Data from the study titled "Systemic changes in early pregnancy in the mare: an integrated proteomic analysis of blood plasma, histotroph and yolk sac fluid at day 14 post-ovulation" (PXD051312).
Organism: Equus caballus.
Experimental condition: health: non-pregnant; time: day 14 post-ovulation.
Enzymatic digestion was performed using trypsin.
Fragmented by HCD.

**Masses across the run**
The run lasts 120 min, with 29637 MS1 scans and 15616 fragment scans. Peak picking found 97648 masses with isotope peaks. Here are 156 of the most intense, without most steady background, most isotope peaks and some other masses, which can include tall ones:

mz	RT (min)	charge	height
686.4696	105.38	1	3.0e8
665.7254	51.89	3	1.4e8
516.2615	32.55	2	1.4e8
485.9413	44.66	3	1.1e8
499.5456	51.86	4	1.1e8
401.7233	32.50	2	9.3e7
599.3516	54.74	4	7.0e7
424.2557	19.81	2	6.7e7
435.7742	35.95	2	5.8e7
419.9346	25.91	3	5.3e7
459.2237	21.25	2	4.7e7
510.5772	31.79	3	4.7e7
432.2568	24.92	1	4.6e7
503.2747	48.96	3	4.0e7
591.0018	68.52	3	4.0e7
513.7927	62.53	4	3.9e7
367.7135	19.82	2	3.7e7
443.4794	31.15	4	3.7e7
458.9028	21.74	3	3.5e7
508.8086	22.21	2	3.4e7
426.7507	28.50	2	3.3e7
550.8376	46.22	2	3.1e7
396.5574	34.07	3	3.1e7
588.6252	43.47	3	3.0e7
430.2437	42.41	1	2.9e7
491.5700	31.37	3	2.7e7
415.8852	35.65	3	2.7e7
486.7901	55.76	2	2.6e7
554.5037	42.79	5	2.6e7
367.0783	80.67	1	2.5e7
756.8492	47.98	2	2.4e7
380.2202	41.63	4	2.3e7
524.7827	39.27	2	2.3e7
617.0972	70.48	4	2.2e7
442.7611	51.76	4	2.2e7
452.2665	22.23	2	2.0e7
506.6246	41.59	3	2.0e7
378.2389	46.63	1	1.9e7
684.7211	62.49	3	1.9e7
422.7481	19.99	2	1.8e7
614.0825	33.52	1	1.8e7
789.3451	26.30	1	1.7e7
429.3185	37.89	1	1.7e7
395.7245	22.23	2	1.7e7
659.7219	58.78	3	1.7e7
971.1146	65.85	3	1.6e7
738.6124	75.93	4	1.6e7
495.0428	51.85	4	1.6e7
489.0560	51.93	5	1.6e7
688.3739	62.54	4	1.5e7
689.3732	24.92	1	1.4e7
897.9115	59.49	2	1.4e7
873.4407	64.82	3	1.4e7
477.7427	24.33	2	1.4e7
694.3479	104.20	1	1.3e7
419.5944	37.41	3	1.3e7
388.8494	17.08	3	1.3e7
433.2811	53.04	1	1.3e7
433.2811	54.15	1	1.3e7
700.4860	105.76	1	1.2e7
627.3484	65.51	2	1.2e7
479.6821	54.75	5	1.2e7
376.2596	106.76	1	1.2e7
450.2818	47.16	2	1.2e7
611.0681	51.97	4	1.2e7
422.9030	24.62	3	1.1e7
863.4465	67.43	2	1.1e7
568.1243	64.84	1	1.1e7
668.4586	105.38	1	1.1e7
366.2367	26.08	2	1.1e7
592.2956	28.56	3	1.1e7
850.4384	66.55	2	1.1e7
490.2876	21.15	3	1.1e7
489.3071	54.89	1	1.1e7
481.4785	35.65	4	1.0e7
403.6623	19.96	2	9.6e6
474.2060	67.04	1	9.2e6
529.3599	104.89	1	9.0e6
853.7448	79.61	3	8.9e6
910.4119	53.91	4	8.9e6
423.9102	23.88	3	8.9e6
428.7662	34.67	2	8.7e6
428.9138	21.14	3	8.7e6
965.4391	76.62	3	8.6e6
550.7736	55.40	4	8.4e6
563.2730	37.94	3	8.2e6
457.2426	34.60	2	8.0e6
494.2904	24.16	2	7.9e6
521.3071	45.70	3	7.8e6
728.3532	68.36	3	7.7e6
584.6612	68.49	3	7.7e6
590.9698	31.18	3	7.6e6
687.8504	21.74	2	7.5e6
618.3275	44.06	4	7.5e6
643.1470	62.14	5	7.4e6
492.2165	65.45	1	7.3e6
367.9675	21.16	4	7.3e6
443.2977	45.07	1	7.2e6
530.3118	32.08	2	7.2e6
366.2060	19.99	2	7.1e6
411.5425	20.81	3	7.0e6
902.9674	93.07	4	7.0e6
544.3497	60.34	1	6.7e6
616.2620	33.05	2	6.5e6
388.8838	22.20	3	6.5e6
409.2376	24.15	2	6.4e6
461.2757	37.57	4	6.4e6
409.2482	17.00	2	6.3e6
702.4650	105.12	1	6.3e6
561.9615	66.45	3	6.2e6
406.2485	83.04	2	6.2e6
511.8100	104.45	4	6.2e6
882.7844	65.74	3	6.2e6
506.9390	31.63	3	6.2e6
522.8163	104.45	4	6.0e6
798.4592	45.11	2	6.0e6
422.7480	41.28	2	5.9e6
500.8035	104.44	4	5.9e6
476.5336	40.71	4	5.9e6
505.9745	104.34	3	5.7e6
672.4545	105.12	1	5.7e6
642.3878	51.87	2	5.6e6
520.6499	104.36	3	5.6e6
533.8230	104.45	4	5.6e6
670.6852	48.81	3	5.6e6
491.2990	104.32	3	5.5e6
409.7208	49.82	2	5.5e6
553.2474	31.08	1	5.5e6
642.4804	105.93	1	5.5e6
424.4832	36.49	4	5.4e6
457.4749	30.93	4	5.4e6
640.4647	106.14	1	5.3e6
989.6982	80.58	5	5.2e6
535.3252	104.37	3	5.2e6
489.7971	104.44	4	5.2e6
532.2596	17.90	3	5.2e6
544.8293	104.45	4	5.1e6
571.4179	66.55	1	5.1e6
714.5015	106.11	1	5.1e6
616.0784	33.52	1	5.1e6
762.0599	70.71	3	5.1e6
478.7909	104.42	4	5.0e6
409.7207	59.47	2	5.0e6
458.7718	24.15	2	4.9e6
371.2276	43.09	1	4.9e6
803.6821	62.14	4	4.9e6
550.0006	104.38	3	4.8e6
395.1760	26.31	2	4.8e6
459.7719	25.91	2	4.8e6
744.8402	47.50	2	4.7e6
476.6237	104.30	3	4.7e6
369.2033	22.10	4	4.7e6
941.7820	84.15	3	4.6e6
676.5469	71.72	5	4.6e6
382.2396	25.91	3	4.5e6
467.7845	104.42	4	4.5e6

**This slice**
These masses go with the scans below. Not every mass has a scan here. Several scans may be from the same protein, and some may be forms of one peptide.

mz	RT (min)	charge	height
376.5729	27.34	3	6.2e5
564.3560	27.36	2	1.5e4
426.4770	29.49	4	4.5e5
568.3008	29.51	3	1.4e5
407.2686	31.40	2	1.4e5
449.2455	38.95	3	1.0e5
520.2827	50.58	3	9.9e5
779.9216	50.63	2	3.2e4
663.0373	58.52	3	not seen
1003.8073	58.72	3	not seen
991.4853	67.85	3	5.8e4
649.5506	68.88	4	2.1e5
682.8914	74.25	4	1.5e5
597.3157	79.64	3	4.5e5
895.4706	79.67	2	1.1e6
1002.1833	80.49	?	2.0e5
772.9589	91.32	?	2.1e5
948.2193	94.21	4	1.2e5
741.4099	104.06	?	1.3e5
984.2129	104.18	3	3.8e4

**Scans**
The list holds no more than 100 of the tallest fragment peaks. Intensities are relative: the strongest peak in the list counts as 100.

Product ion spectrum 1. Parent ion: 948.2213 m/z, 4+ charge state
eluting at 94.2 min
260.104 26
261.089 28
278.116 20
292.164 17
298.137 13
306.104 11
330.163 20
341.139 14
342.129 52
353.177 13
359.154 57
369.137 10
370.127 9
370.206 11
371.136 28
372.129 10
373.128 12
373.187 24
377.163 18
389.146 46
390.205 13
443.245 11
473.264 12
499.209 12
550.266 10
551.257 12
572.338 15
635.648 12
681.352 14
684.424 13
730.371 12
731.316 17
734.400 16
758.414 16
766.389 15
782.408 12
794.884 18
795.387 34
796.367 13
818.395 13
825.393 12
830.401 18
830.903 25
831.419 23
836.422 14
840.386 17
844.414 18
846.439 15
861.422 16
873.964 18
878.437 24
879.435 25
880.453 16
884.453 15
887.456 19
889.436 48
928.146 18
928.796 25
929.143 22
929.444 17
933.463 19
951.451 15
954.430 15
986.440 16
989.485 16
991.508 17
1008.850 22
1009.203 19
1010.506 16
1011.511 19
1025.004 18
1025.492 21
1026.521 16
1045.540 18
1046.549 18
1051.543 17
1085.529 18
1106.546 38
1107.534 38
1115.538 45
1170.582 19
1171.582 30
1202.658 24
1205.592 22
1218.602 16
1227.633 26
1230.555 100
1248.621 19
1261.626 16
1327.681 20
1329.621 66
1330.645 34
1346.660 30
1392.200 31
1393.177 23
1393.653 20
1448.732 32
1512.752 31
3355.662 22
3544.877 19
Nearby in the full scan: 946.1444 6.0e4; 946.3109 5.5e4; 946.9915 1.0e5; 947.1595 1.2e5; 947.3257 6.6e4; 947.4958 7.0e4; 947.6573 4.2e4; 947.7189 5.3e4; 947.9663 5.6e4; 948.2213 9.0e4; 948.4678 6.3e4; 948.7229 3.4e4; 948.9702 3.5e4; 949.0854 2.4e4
Candidate sequences:
* LMQC[+57.0215]LSRPEDVKMALEFYKLSLEIQQMEQET selected as M+2: 85%
Source protein: Sushi domain-containing protein (LOC106783161, F6YWC0)
Peak labels:
377.163 → y3
373.187 → b3
889.436 → b7
1115.538 → b9
1230.555 → b10
1329.621 → b11
794.884 → b13++
830.401 → b14++
951.451 → b16++
1025.004 → b17++
1106.546 → b18++
1170.582 → b19++
928.146 → b23+++
359.154 → y3-H2O
861.422 → y14-H2O++
1393.177 → y23-NH3++
878.437 → b15-NH3++
1218.602 → b20-NH3++
1261.626 → b21-H2O++
330.163 → int. SLE
342.129 → int. PED
370.206 → int. IQQ
371.136 → int. QME-H2O
389.146 → int. QME
795.387 → b13++ iso1
830.903 → b14++ iso1

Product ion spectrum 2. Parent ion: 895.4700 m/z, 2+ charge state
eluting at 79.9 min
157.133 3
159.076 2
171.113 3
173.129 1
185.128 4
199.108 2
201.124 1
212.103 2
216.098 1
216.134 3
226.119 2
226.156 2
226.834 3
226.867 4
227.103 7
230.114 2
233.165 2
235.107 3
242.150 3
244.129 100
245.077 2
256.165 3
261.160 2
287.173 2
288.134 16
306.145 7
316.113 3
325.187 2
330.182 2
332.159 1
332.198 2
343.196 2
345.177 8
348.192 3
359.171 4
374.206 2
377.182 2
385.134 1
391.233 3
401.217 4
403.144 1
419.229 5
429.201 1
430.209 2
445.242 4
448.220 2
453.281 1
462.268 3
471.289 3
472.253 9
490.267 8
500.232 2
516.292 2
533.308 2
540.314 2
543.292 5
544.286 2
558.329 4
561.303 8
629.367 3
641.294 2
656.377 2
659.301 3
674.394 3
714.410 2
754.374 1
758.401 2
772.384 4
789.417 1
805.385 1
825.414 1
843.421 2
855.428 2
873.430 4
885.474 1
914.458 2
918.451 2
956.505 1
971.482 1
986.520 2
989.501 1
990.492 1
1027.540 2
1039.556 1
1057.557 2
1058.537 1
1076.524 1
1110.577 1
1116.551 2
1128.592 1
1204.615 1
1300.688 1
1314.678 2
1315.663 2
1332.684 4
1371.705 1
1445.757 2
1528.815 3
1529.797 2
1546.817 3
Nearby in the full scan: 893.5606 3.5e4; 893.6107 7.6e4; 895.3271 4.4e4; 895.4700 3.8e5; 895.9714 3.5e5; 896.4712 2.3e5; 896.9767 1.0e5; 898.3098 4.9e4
Candidate sequences:
* ASFLAAIDEASKQLTPQ: 99%
Source protein: Apolipoprotein A-I (APOA1, A0A9L0RR06)
Peak labels:
244.129 → y2
345.177 → y3
714.410 → y6
1116.551 → y10
1300.688 → y12
1371.705 → y13
159.076 → b2
306.145 → b3
419.229 → b4
490.267 → b5
561.303 → b6
674.394 → b7
789.417 → b8
918.451 → b9
989.501 → b10
1076.524 → b11
1204.615 → b12
1332.684 → b13
1445.757 → b14
1546.817 → b15
226.119 → y2-H2O
227.103 → y2-NH3
288.134 → b3-H2O
401.217 → b4-H2O
472.253 → b5-H2O
543.292 → b6-H2O
656.377 → b7-H2O
971.482 → b10-H2O
1314.678 → b13-H2O
1315.663 → b13-NH3
1528.815 → b15-H2O
1529.797 → b15-NH3
391.233 → a4
462.268 → a5
533.308 → a6
157.133 → int. LA-CO
171.113 → int. TP-CO
185.128 → int. LA
199.108 → int. TP
216.134 → int. SK
233.165 → int. FL-CO
235.107 → int. SF
242.150 → int. QL
245.077 → int. DE
256.165 → int. LAA
261.160 → int. FL
287.173 → int. ASK
316.113 → int. DEA
325.187 → int. QLT-H2O
330.182 → int. SFL-H2O
332.198 → int. FLA
343.196 → int. QLT
348.192 → int. SFL
403.144 → int. DEAS
429.201 → int. AIDE
471.289 → int. KQLT

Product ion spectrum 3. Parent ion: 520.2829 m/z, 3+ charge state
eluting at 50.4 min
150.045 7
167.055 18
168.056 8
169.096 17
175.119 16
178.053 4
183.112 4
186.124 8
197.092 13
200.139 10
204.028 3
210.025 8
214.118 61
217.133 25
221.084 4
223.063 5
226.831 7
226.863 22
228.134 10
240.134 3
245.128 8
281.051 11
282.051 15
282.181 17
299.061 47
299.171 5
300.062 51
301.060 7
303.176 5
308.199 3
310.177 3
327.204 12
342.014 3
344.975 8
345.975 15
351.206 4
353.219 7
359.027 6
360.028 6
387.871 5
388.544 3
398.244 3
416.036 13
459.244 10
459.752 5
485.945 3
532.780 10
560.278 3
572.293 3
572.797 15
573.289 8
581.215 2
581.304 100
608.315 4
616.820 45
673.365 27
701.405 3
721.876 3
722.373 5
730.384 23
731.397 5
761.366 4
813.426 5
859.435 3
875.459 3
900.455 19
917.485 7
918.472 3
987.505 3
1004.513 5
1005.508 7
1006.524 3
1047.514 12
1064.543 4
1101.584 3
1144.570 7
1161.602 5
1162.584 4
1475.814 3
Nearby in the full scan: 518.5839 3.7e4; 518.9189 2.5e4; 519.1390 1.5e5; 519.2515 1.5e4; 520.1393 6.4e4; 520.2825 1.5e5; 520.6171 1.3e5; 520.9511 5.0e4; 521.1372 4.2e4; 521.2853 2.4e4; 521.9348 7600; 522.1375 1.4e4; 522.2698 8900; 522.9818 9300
Candidate sequences:
* VNLAPFSEELRQR: 99%
Source protein: Apolipoprotein A-I (APOA1, A0A9L0RR06)
Peak labels:
175.119 → y1
303.176 → y2
701.405 → y5
351.206 → y5++
917.485 → y7
459.244 → y7++
1064.543 → y8
532.780 → y8++
1161.602 → y9
581.304 → y9++
616.820 → y10++
673.365 → y11++
730.384 → y12++
214.118 → b2
327.204 → b3
398.244 → b4
813.426 → y6-NH3
900.455 → y7-NH3
1047.514 → y8-NH3
1144.570 → y9-NH3
572.293 → y9-H2O++
572.797 → y9-NH3++
608.315 → y10-NH3++
721.876 → y12-NH3++
197.092 → b2-NH3
310.177 → b3-NH3
186.124 → a2
169.096 → int. AP
200.139 → int. NL-CO
217.133 → int. PF-CO
228.134 → int. NL
245.128 → int. PF
282.181 → int. LAP
299.171 → int. NLA
722.373 → y12-NH3++ iso1

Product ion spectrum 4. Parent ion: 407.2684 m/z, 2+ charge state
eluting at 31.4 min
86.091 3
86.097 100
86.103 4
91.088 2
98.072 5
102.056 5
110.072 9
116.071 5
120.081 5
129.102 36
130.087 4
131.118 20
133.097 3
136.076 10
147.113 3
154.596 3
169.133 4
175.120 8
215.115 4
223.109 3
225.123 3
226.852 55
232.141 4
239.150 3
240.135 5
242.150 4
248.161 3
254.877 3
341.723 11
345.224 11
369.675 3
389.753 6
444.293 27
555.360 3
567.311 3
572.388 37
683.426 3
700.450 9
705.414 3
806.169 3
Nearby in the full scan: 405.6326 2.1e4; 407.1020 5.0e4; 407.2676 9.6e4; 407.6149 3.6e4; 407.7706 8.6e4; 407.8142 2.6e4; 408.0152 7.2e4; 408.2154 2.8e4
Candidate sequences:
* IQKVIGR: 99%
Source protein: Prothrombin (F2, F7BFJ1)
Peak labels:
175.120 → y1
232.141 → y2
345.224 → y3
444.293 → y4
572.388 → y5
700.450 → y6
242.150 → b2
215.115 → y2-NH3
555.360 → y5-NH3
683.426 → y6-NH3
225.123 → b2-NH3
86.097 → imm L/I

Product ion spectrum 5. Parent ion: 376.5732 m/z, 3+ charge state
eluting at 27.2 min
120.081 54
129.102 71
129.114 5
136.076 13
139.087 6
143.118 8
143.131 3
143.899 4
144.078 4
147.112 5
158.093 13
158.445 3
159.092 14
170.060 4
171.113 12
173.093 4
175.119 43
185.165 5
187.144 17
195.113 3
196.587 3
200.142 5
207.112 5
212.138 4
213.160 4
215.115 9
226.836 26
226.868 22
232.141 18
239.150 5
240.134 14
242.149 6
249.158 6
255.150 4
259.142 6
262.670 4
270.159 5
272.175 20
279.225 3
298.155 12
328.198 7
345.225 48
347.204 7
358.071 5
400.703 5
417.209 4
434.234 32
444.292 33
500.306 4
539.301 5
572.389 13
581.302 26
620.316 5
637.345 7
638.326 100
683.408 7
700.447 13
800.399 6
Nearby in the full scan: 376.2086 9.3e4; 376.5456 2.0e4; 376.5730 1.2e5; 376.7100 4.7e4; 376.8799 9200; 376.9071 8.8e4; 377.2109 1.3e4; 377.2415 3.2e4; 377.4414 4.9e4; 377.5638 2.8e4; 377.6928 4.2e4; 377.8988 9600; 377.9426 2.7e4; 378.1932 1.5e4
Compared with scan 4, this peptide measures about 314.18 Da heavier. Shared peaks include scan 4's y1, y2, y3, y4, y5 and y6.
Candidate sequences:
* KWIQKVIGR: 99%
Source protein: Prothrombin (F2, F7BFJ1)
Peak labels:
175.119 → y1
232.141 → y2
345.225 → y3
444.292 → y4
572.389 → y5
700.447 → y6
500.306 → y8++
158.093 → b2++
215.115 → y2-NH3
328.198 → y3-NH3
298.155 → b2-NH3
539.301 → b4-NH3
129.114 → imm R
159.092 → imm W

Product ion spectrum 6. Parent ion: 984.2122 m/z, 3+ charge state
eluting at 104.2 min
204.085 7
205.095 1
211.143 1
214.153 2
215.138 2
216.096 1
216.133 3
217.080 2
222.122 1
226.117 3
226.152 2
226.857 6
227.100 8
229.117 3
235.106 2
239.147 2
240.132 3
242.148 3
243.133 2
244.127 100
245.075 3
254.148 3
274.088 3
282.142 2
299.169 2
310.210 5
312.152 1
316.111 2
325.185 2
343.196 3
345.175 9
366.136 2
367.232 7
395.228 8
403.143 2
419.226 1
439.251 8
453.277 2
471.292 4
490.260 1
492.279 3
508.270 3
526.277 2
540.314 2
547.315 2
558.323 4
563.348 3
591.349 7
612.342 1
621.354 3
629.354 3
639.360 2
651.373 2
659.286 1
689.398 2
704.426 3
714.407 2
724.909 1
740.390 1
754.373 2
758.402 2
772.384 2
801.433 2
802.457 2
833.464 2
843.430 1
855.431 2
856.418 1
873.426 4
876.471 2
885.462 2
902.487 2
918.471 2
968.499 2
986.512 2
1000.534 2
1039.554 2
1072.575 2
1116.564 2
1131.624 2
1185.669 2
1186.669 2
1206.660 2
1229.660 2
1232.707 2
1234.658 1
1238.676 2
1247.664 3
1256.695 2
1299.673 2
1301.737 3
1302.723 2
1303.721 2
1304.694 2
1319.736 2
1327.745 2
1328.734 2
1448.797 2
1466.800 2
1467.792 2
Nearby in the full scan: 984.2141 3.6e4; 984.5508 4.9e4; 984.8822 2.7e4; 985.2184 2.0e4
Against scan 2, the neutral mass is about 1160.69 Da heavier. The peaks in common include scan 2's y2, y3, y6 and y10.
Candidate sequences:
* [-17.0265]-QGLLPVLESLKASFLAAIDEASKQLTPQ: 99%
Source protein: Apolipoprotein A-I (APOA1, A0A9L0RR06)
Peak labels:
244.127 → y2
345.175 → y3
714.407 → y6
801.433 → y7
1116.564 → y10
1229.660 → y11
282.142 → b3
395.228 → b4
492.279 → b5
591.349 → b6
704.426 → b7
833.464 → b8
1232.707 → b12
1319.736 → b13
1466.800 → b14
1303.721 → b25++
226.117 → y2-H2O
227.100 → y2-NH3
1467.792 → y14-NH3
902.487 → b9-H2O
1301.737 → b13-H2O
1302.723 → b13-NH3
651.373 → b13-H2O++
1448.797 → b14-H2O
724.909 → b14-H2O++
1238.676 → b24-NH3++
254.148 → a3
367.232 → a4
563.348 → a6
211.143 → int. LP
214.153 → int. QL-CO
215.138 → int. LT
216.133 → int. SK
217.080 → int. ES
229.117 → int. ID
235.106 → int. SF
242.148 → int. QL
243.133 → int. LE
245.075 → int. DE
310.210 → int. LPV
316.111 → int. DEA
325.185 → int. QLT-H2O
343.196 → int. QLT
403.143 → int. DEAS
419.226 → int. ASFL
439.251 → int. PVLE
471.292 → int. KQLT

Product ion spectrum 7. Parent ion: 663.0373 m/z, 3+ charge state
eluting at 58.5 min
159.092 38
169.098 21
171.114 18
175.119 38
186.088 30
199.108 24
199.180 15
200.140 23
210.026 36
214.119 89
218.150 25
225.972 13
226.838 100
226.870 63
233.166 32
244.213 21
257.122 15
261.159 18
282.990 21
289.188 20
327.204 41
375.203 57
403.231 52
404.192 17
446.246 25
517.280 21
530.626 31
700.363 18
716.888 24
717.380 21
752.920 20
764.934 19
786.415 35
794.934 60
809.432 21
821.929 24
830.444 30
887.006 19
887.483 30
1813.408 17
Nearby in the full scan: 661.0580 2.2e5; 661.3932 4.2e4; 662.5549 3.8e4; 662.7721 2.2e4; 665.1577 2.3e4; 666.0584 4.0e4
Candidate sequences:
* VNLAPFSEELRQRLASR selected as M+1: 85%
Source protein: Apolipoprotein A-I (APOA1, A0A9L0RR06)
Peak labels:
175.119 → y1
794.934 → y13++
830.444 → y14++
887.006 → y15++
214.119 → b2
327.204 → b3
786.415 → y13-NH3++
821.929 → y14-NH3++

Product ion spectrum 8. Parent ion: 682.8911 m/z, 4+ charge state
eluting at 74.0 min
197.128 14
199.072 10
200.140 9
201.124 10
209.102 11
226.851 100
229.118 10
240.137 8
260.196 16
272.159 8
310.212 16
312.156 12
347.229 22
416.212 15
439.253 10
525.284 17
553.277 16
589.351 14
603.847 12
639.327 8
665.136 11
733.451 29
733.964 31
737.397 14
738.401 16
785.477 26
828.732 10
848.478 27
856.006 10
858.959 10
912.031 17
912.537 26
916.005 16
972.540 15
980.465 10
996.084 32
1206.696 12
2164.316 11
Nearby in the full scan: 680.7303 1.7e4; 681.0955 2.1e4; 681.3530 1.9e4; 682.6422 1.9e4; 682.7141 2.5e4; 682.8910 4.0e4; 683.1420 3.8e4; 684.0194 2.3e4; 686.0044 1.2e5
Candidate sequences:
* ALSEKAHPALEDLRQGLLPVLESLK selected as M+1: 90%
Source protein: Apolipoprotein A-I (APOA1, A0A9L0RR06)
Peak labels:
260.196 → y2
347.229 → y3
589.351 → y5
785.477 → y7
733.451 → y13++
912.031 → y16++
996.084 → y18++
848.478 → y23+++
272.159 → b3
737.397 → b7
858.959 → b16++
310.212 → int. LPV
416.212 → int. SEKA
439.253 → int. PVLE
738.401 → b7 iso1
912.537 → y16++ iso1

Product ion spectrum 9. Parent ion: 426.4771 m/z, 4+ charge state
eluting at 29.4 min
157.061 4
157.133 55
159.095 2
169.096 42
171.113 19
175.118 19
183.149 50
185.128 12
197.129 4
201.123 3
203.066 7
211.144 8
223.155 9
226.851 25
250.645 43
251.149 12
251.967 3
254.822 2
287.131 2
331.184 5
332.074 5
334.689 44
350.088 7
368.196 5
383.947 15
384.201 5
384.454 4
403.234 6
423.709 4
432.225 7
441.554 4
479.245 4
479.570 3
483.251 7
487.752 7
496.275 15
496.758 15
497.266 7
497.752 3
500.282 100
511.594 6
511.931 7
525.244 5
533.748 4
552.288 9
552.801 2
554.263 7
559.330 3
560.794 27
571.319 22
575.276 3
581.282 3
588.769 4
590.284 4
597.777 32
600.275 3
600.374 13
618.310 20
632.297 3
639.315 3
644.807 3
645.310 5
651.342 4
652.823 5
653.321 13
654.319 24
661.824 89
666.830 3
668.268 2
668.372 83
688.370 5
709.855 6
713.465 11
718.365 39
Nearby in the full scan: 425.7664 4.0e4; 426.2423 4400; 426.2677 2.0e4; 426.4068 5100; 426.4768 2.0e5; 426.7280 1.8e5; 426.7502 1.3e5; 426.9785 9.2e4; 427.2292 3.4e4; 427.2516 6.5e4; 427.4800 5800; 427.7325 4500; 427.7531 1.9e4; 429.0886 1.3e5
Candidate sequences:
* VAPLSDEFREGARQK: 99%
Source protein: Apolipoprotein A-I (APOA1, F6Z2L5)
Peak labels:
559.330 → y5
688.370 → y6
496.275 → y8++
331.184 → y8+++
560.794 → y9++
618.310 → y10++
661.824 → y11++
441.554 → y11+++
718.365 → y12++
479.245 → y12+++
511.594 → y13+++
383.947 → y13++++
171.113 → b2
487.752 → y8-NH3++
552.288 → y9-NH3++
652.823 → y11-H2O++
653.321 → y11-NH3++
709.855 → y12-NH3++
384.201 → y13++++ iso1
384.454 → y13++++ iso2
511.931 → y13+++ iso1

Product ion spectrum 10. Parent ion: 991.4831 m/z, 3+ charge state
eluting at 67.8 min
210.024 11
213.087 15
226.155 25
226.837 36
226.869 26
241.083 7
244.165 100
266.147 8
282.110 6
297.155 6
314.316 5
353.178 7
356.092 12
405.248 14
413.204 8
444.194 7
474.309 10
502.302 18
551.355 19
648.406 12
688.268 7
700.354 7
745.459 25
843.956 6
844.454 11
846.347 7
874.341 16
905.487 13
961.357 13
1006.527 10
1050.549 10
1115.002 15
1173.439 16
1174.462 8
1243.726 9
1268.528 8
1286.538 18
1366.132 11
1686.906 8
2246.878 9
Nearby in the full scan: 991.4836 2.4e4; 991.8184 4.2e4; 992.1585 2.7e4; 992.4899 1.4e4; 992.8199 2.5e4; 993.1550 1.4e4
Candidate sequences:
* C[+39.9949]TEEGKWSPDLPVC[+57.0215]SPIKC[+57.0215]PPPPIPK: 40%
Source protein: Beta-2-glycoprotein 1 (APOH, F6Z041), if the peptide is right
Peak labels:
244.165 → y2
551.355 → y5
648.406 → y6
745.459 → y7
905.487 → y8
1243.726 → y11
1686.906 → y15
843.956 → y15++
1006.527 → y18++
688.268 → b6
874.341 → b7
961.357 → b8
1173.439 → b10
1286.538 → b11
226.155 → y2-H2O
356.092 → b3-H2O
1268.528 → b11-H2O
846.347 → a7
213.087 → int. PD
405.248 → int. PPPI
413.204 → int. SPDL
444.194 → int. PVC[+57.0215]S
502.302 → int. PPPPI
844.454 → y15++ iso1

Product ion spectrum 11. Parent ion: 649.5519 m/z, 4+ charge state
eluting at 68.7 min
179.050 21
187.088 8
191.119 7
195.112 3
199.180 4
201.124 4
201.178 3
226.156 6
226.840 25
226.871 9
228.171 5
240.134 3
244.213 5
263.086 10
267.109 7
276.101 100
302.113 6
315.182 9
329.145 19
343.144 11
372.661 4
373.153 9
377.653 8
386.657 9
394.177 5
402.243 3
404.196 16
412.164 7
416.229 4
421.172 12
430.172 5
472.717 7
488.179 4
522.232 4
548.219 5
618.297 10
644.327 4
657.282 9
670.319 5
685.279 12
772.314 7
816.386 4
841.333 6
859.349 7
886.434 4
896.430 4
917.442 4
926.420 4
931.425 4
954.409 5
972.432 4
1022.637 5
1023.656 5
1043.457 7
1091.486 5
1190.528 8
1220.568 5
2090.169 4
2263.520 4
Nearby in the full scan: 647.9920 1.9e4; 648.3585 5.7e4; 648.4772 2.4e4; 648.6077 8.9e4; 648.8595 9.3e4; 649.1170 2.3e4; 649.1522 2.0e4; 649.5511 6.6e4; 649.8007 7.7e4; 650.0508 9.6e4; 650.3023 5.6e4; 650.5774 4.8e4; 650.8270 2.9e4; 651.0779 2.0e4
Candidate sequences:
* C[+39.9949]FKEHSSLAFWKTDAWDVKPC[+57.0215]: 70%
Source protein: Beta-2-glycoprotein 1 (APOH, F6Z041), if the peptide is right
Peak labels:
179.050 → y1
276.101 → y2
404.196 → y3
618.297 → y5
1091.486 → y9
548.219 → b4
685.279 → b5
343.144 → b5++
772.314 → b6
386.657 → b6++
859.349 → b7
430.172 → b7++
972.432 → b8
1043.457 → b9
522.232 → b9++
1190.528 → b10
394.177 → y6-NH3++
377.653 → b6-H2O++
841.333 → b7-H2O
421.172 → b7-H2O++
954.409 → b8-H2O
263.086 → a2
657.282 → a5
201.124 → int. SL
226.156 → int. KP
228.171 → int. VK
267.109 → int. EH
302.113 → int. WD
315.182 → int. WK
373.153 → int. DAW
416.229 → int. WKT
488.179 → int. DAWD

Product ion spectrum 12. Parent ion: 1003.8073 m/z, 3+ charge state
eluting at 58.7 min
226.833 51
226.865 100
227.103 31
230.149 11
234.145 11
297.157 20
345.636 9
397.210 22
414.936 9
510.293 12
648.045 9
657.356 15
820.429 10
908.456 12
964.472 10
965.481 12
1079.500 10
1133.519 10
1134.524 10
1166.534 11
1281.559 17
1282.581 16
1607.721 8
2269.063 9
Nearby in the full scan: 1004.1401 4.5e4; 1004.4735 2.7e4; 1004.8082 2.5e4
Candidate sequences:
* GQPEPETKYSTTPAQLDSDGSYFLYSK: 90%
Source protein: a variant or close relative of Immunoglobulin heavy constant mu (IGHM, A0A5F5PLA4)
Peak labels:
234.145 → y2
397.210 → y3
510.293 → y4
657.356 → y5
820.429 → y6
964.472 → y8
1079.500 → y9
1166.534 → y10
1281.559 → y11
297.157 → int. PAQ
965.481 → y8 iso1

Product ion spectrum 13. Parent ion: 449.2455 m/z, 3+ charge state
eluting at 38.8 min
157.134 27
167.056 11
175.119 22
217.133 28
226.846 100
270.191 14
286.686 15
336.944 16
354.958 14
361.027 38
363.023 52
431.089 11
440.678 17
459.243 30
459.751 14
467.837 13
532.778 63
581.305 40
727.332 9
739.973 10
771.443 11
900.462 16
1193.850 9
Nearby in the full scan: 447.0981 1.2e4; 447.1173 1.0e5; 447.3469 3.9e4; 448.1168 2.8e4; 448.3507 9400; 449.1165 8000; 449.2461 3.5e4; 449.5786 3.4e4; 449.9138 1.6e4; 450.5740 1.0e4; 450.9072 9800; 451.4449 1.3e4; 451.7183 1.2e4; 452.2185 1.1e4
Against scan 3, the neutral mass is about 213.11 Da lighter. Shared peaks include that scan's y1, y7++, y8++ and y9++.
Candidate sequences:
* LAPFSEELRQR: 99%
Source protein: Apolipoprotein A-I (APOA1, A0A9L0RR06)
Peak labels:
175.119 → y1
286.686 → y4++
459.243 → y7++
532.778 → y8++
581.305 → y9++
900.462 → y7-NH3
157.134 → a2

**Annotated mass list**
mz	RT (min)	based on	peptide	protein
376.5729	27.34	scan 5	KWIQKVIGR	Prothrombin (F7BFJ1)
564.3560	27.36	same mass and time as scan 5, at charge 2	KWIQKVIGR	Prothrombin (F7BFJ1)
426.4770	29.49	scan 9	VAPLSDEFREGARQK	APOA1
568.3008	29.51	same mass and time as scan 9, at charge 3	VAPLSDEFREGARQK	APOA1
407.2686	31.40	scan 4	IQKVIGR	Prothrombin (F7BFJ1)
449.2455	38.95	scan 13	LAPFSEELRQR	APOA1
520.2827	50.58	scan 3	VNLAPFSEELRQR	APOA1
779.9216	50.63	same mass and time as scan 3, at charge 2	VNLAPFSEELRQR	APOA1
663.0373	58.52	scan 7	VNLAPFSEELRQRLASR selected as M+1	APOA1
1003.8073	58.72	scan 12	GQPEPETKYSTTPAQLDSDGSYFLYSK	a variant or close relative of IGHM
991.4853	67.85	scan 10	C[+39.9949]TEEGKWSPDLPVC[+57.0215]SPIKC[+57.0215]PPPPIPK (only a guess)	APOH, if the peptide is right
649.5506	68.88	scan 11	C[+39.9949]FKEHSSLAFWKTDAWDVKPC[+57.0215] (uncertain)	APOH, if the peptide is right
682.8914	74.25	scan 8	ALSEKAHPALEDLRQGLLPVLESLK selected as M+1	APOA1
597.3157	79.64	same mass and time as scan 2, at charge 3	ASFLAAIDEASKQLTPQ	APOA1
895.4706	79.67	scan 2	ASFLAAIDEASKQLTPQ	APOA1
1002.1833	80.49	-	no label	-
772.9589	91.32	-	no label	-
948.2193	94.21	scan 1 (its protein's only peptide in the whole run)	LMQC[+57.0215]LSRPEDVKMALEFYKLSLEIQQMEQET selected as M+2	Sushi domain-containing protein (F6YWC0) (rests on one peptide)
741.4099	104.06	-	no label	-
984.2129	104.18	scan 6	[-17.0265]-QGLLPVLESLKASFLAAIDEASKQLTPQ	APOA1

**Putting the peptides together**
- Scans 2, 3, 6, 7, 8 and 13: 6 peptides of Apolipoprotein A-I (APOA1, A0A9L0RR06). These scans cover residues 169-185 and 210-251 of its 251 residues.
- Scans 4 and 5: 2 peptides of Prothrombin (F2, F7BFJ1). These scans cover residues 611-619 of its 622 residues.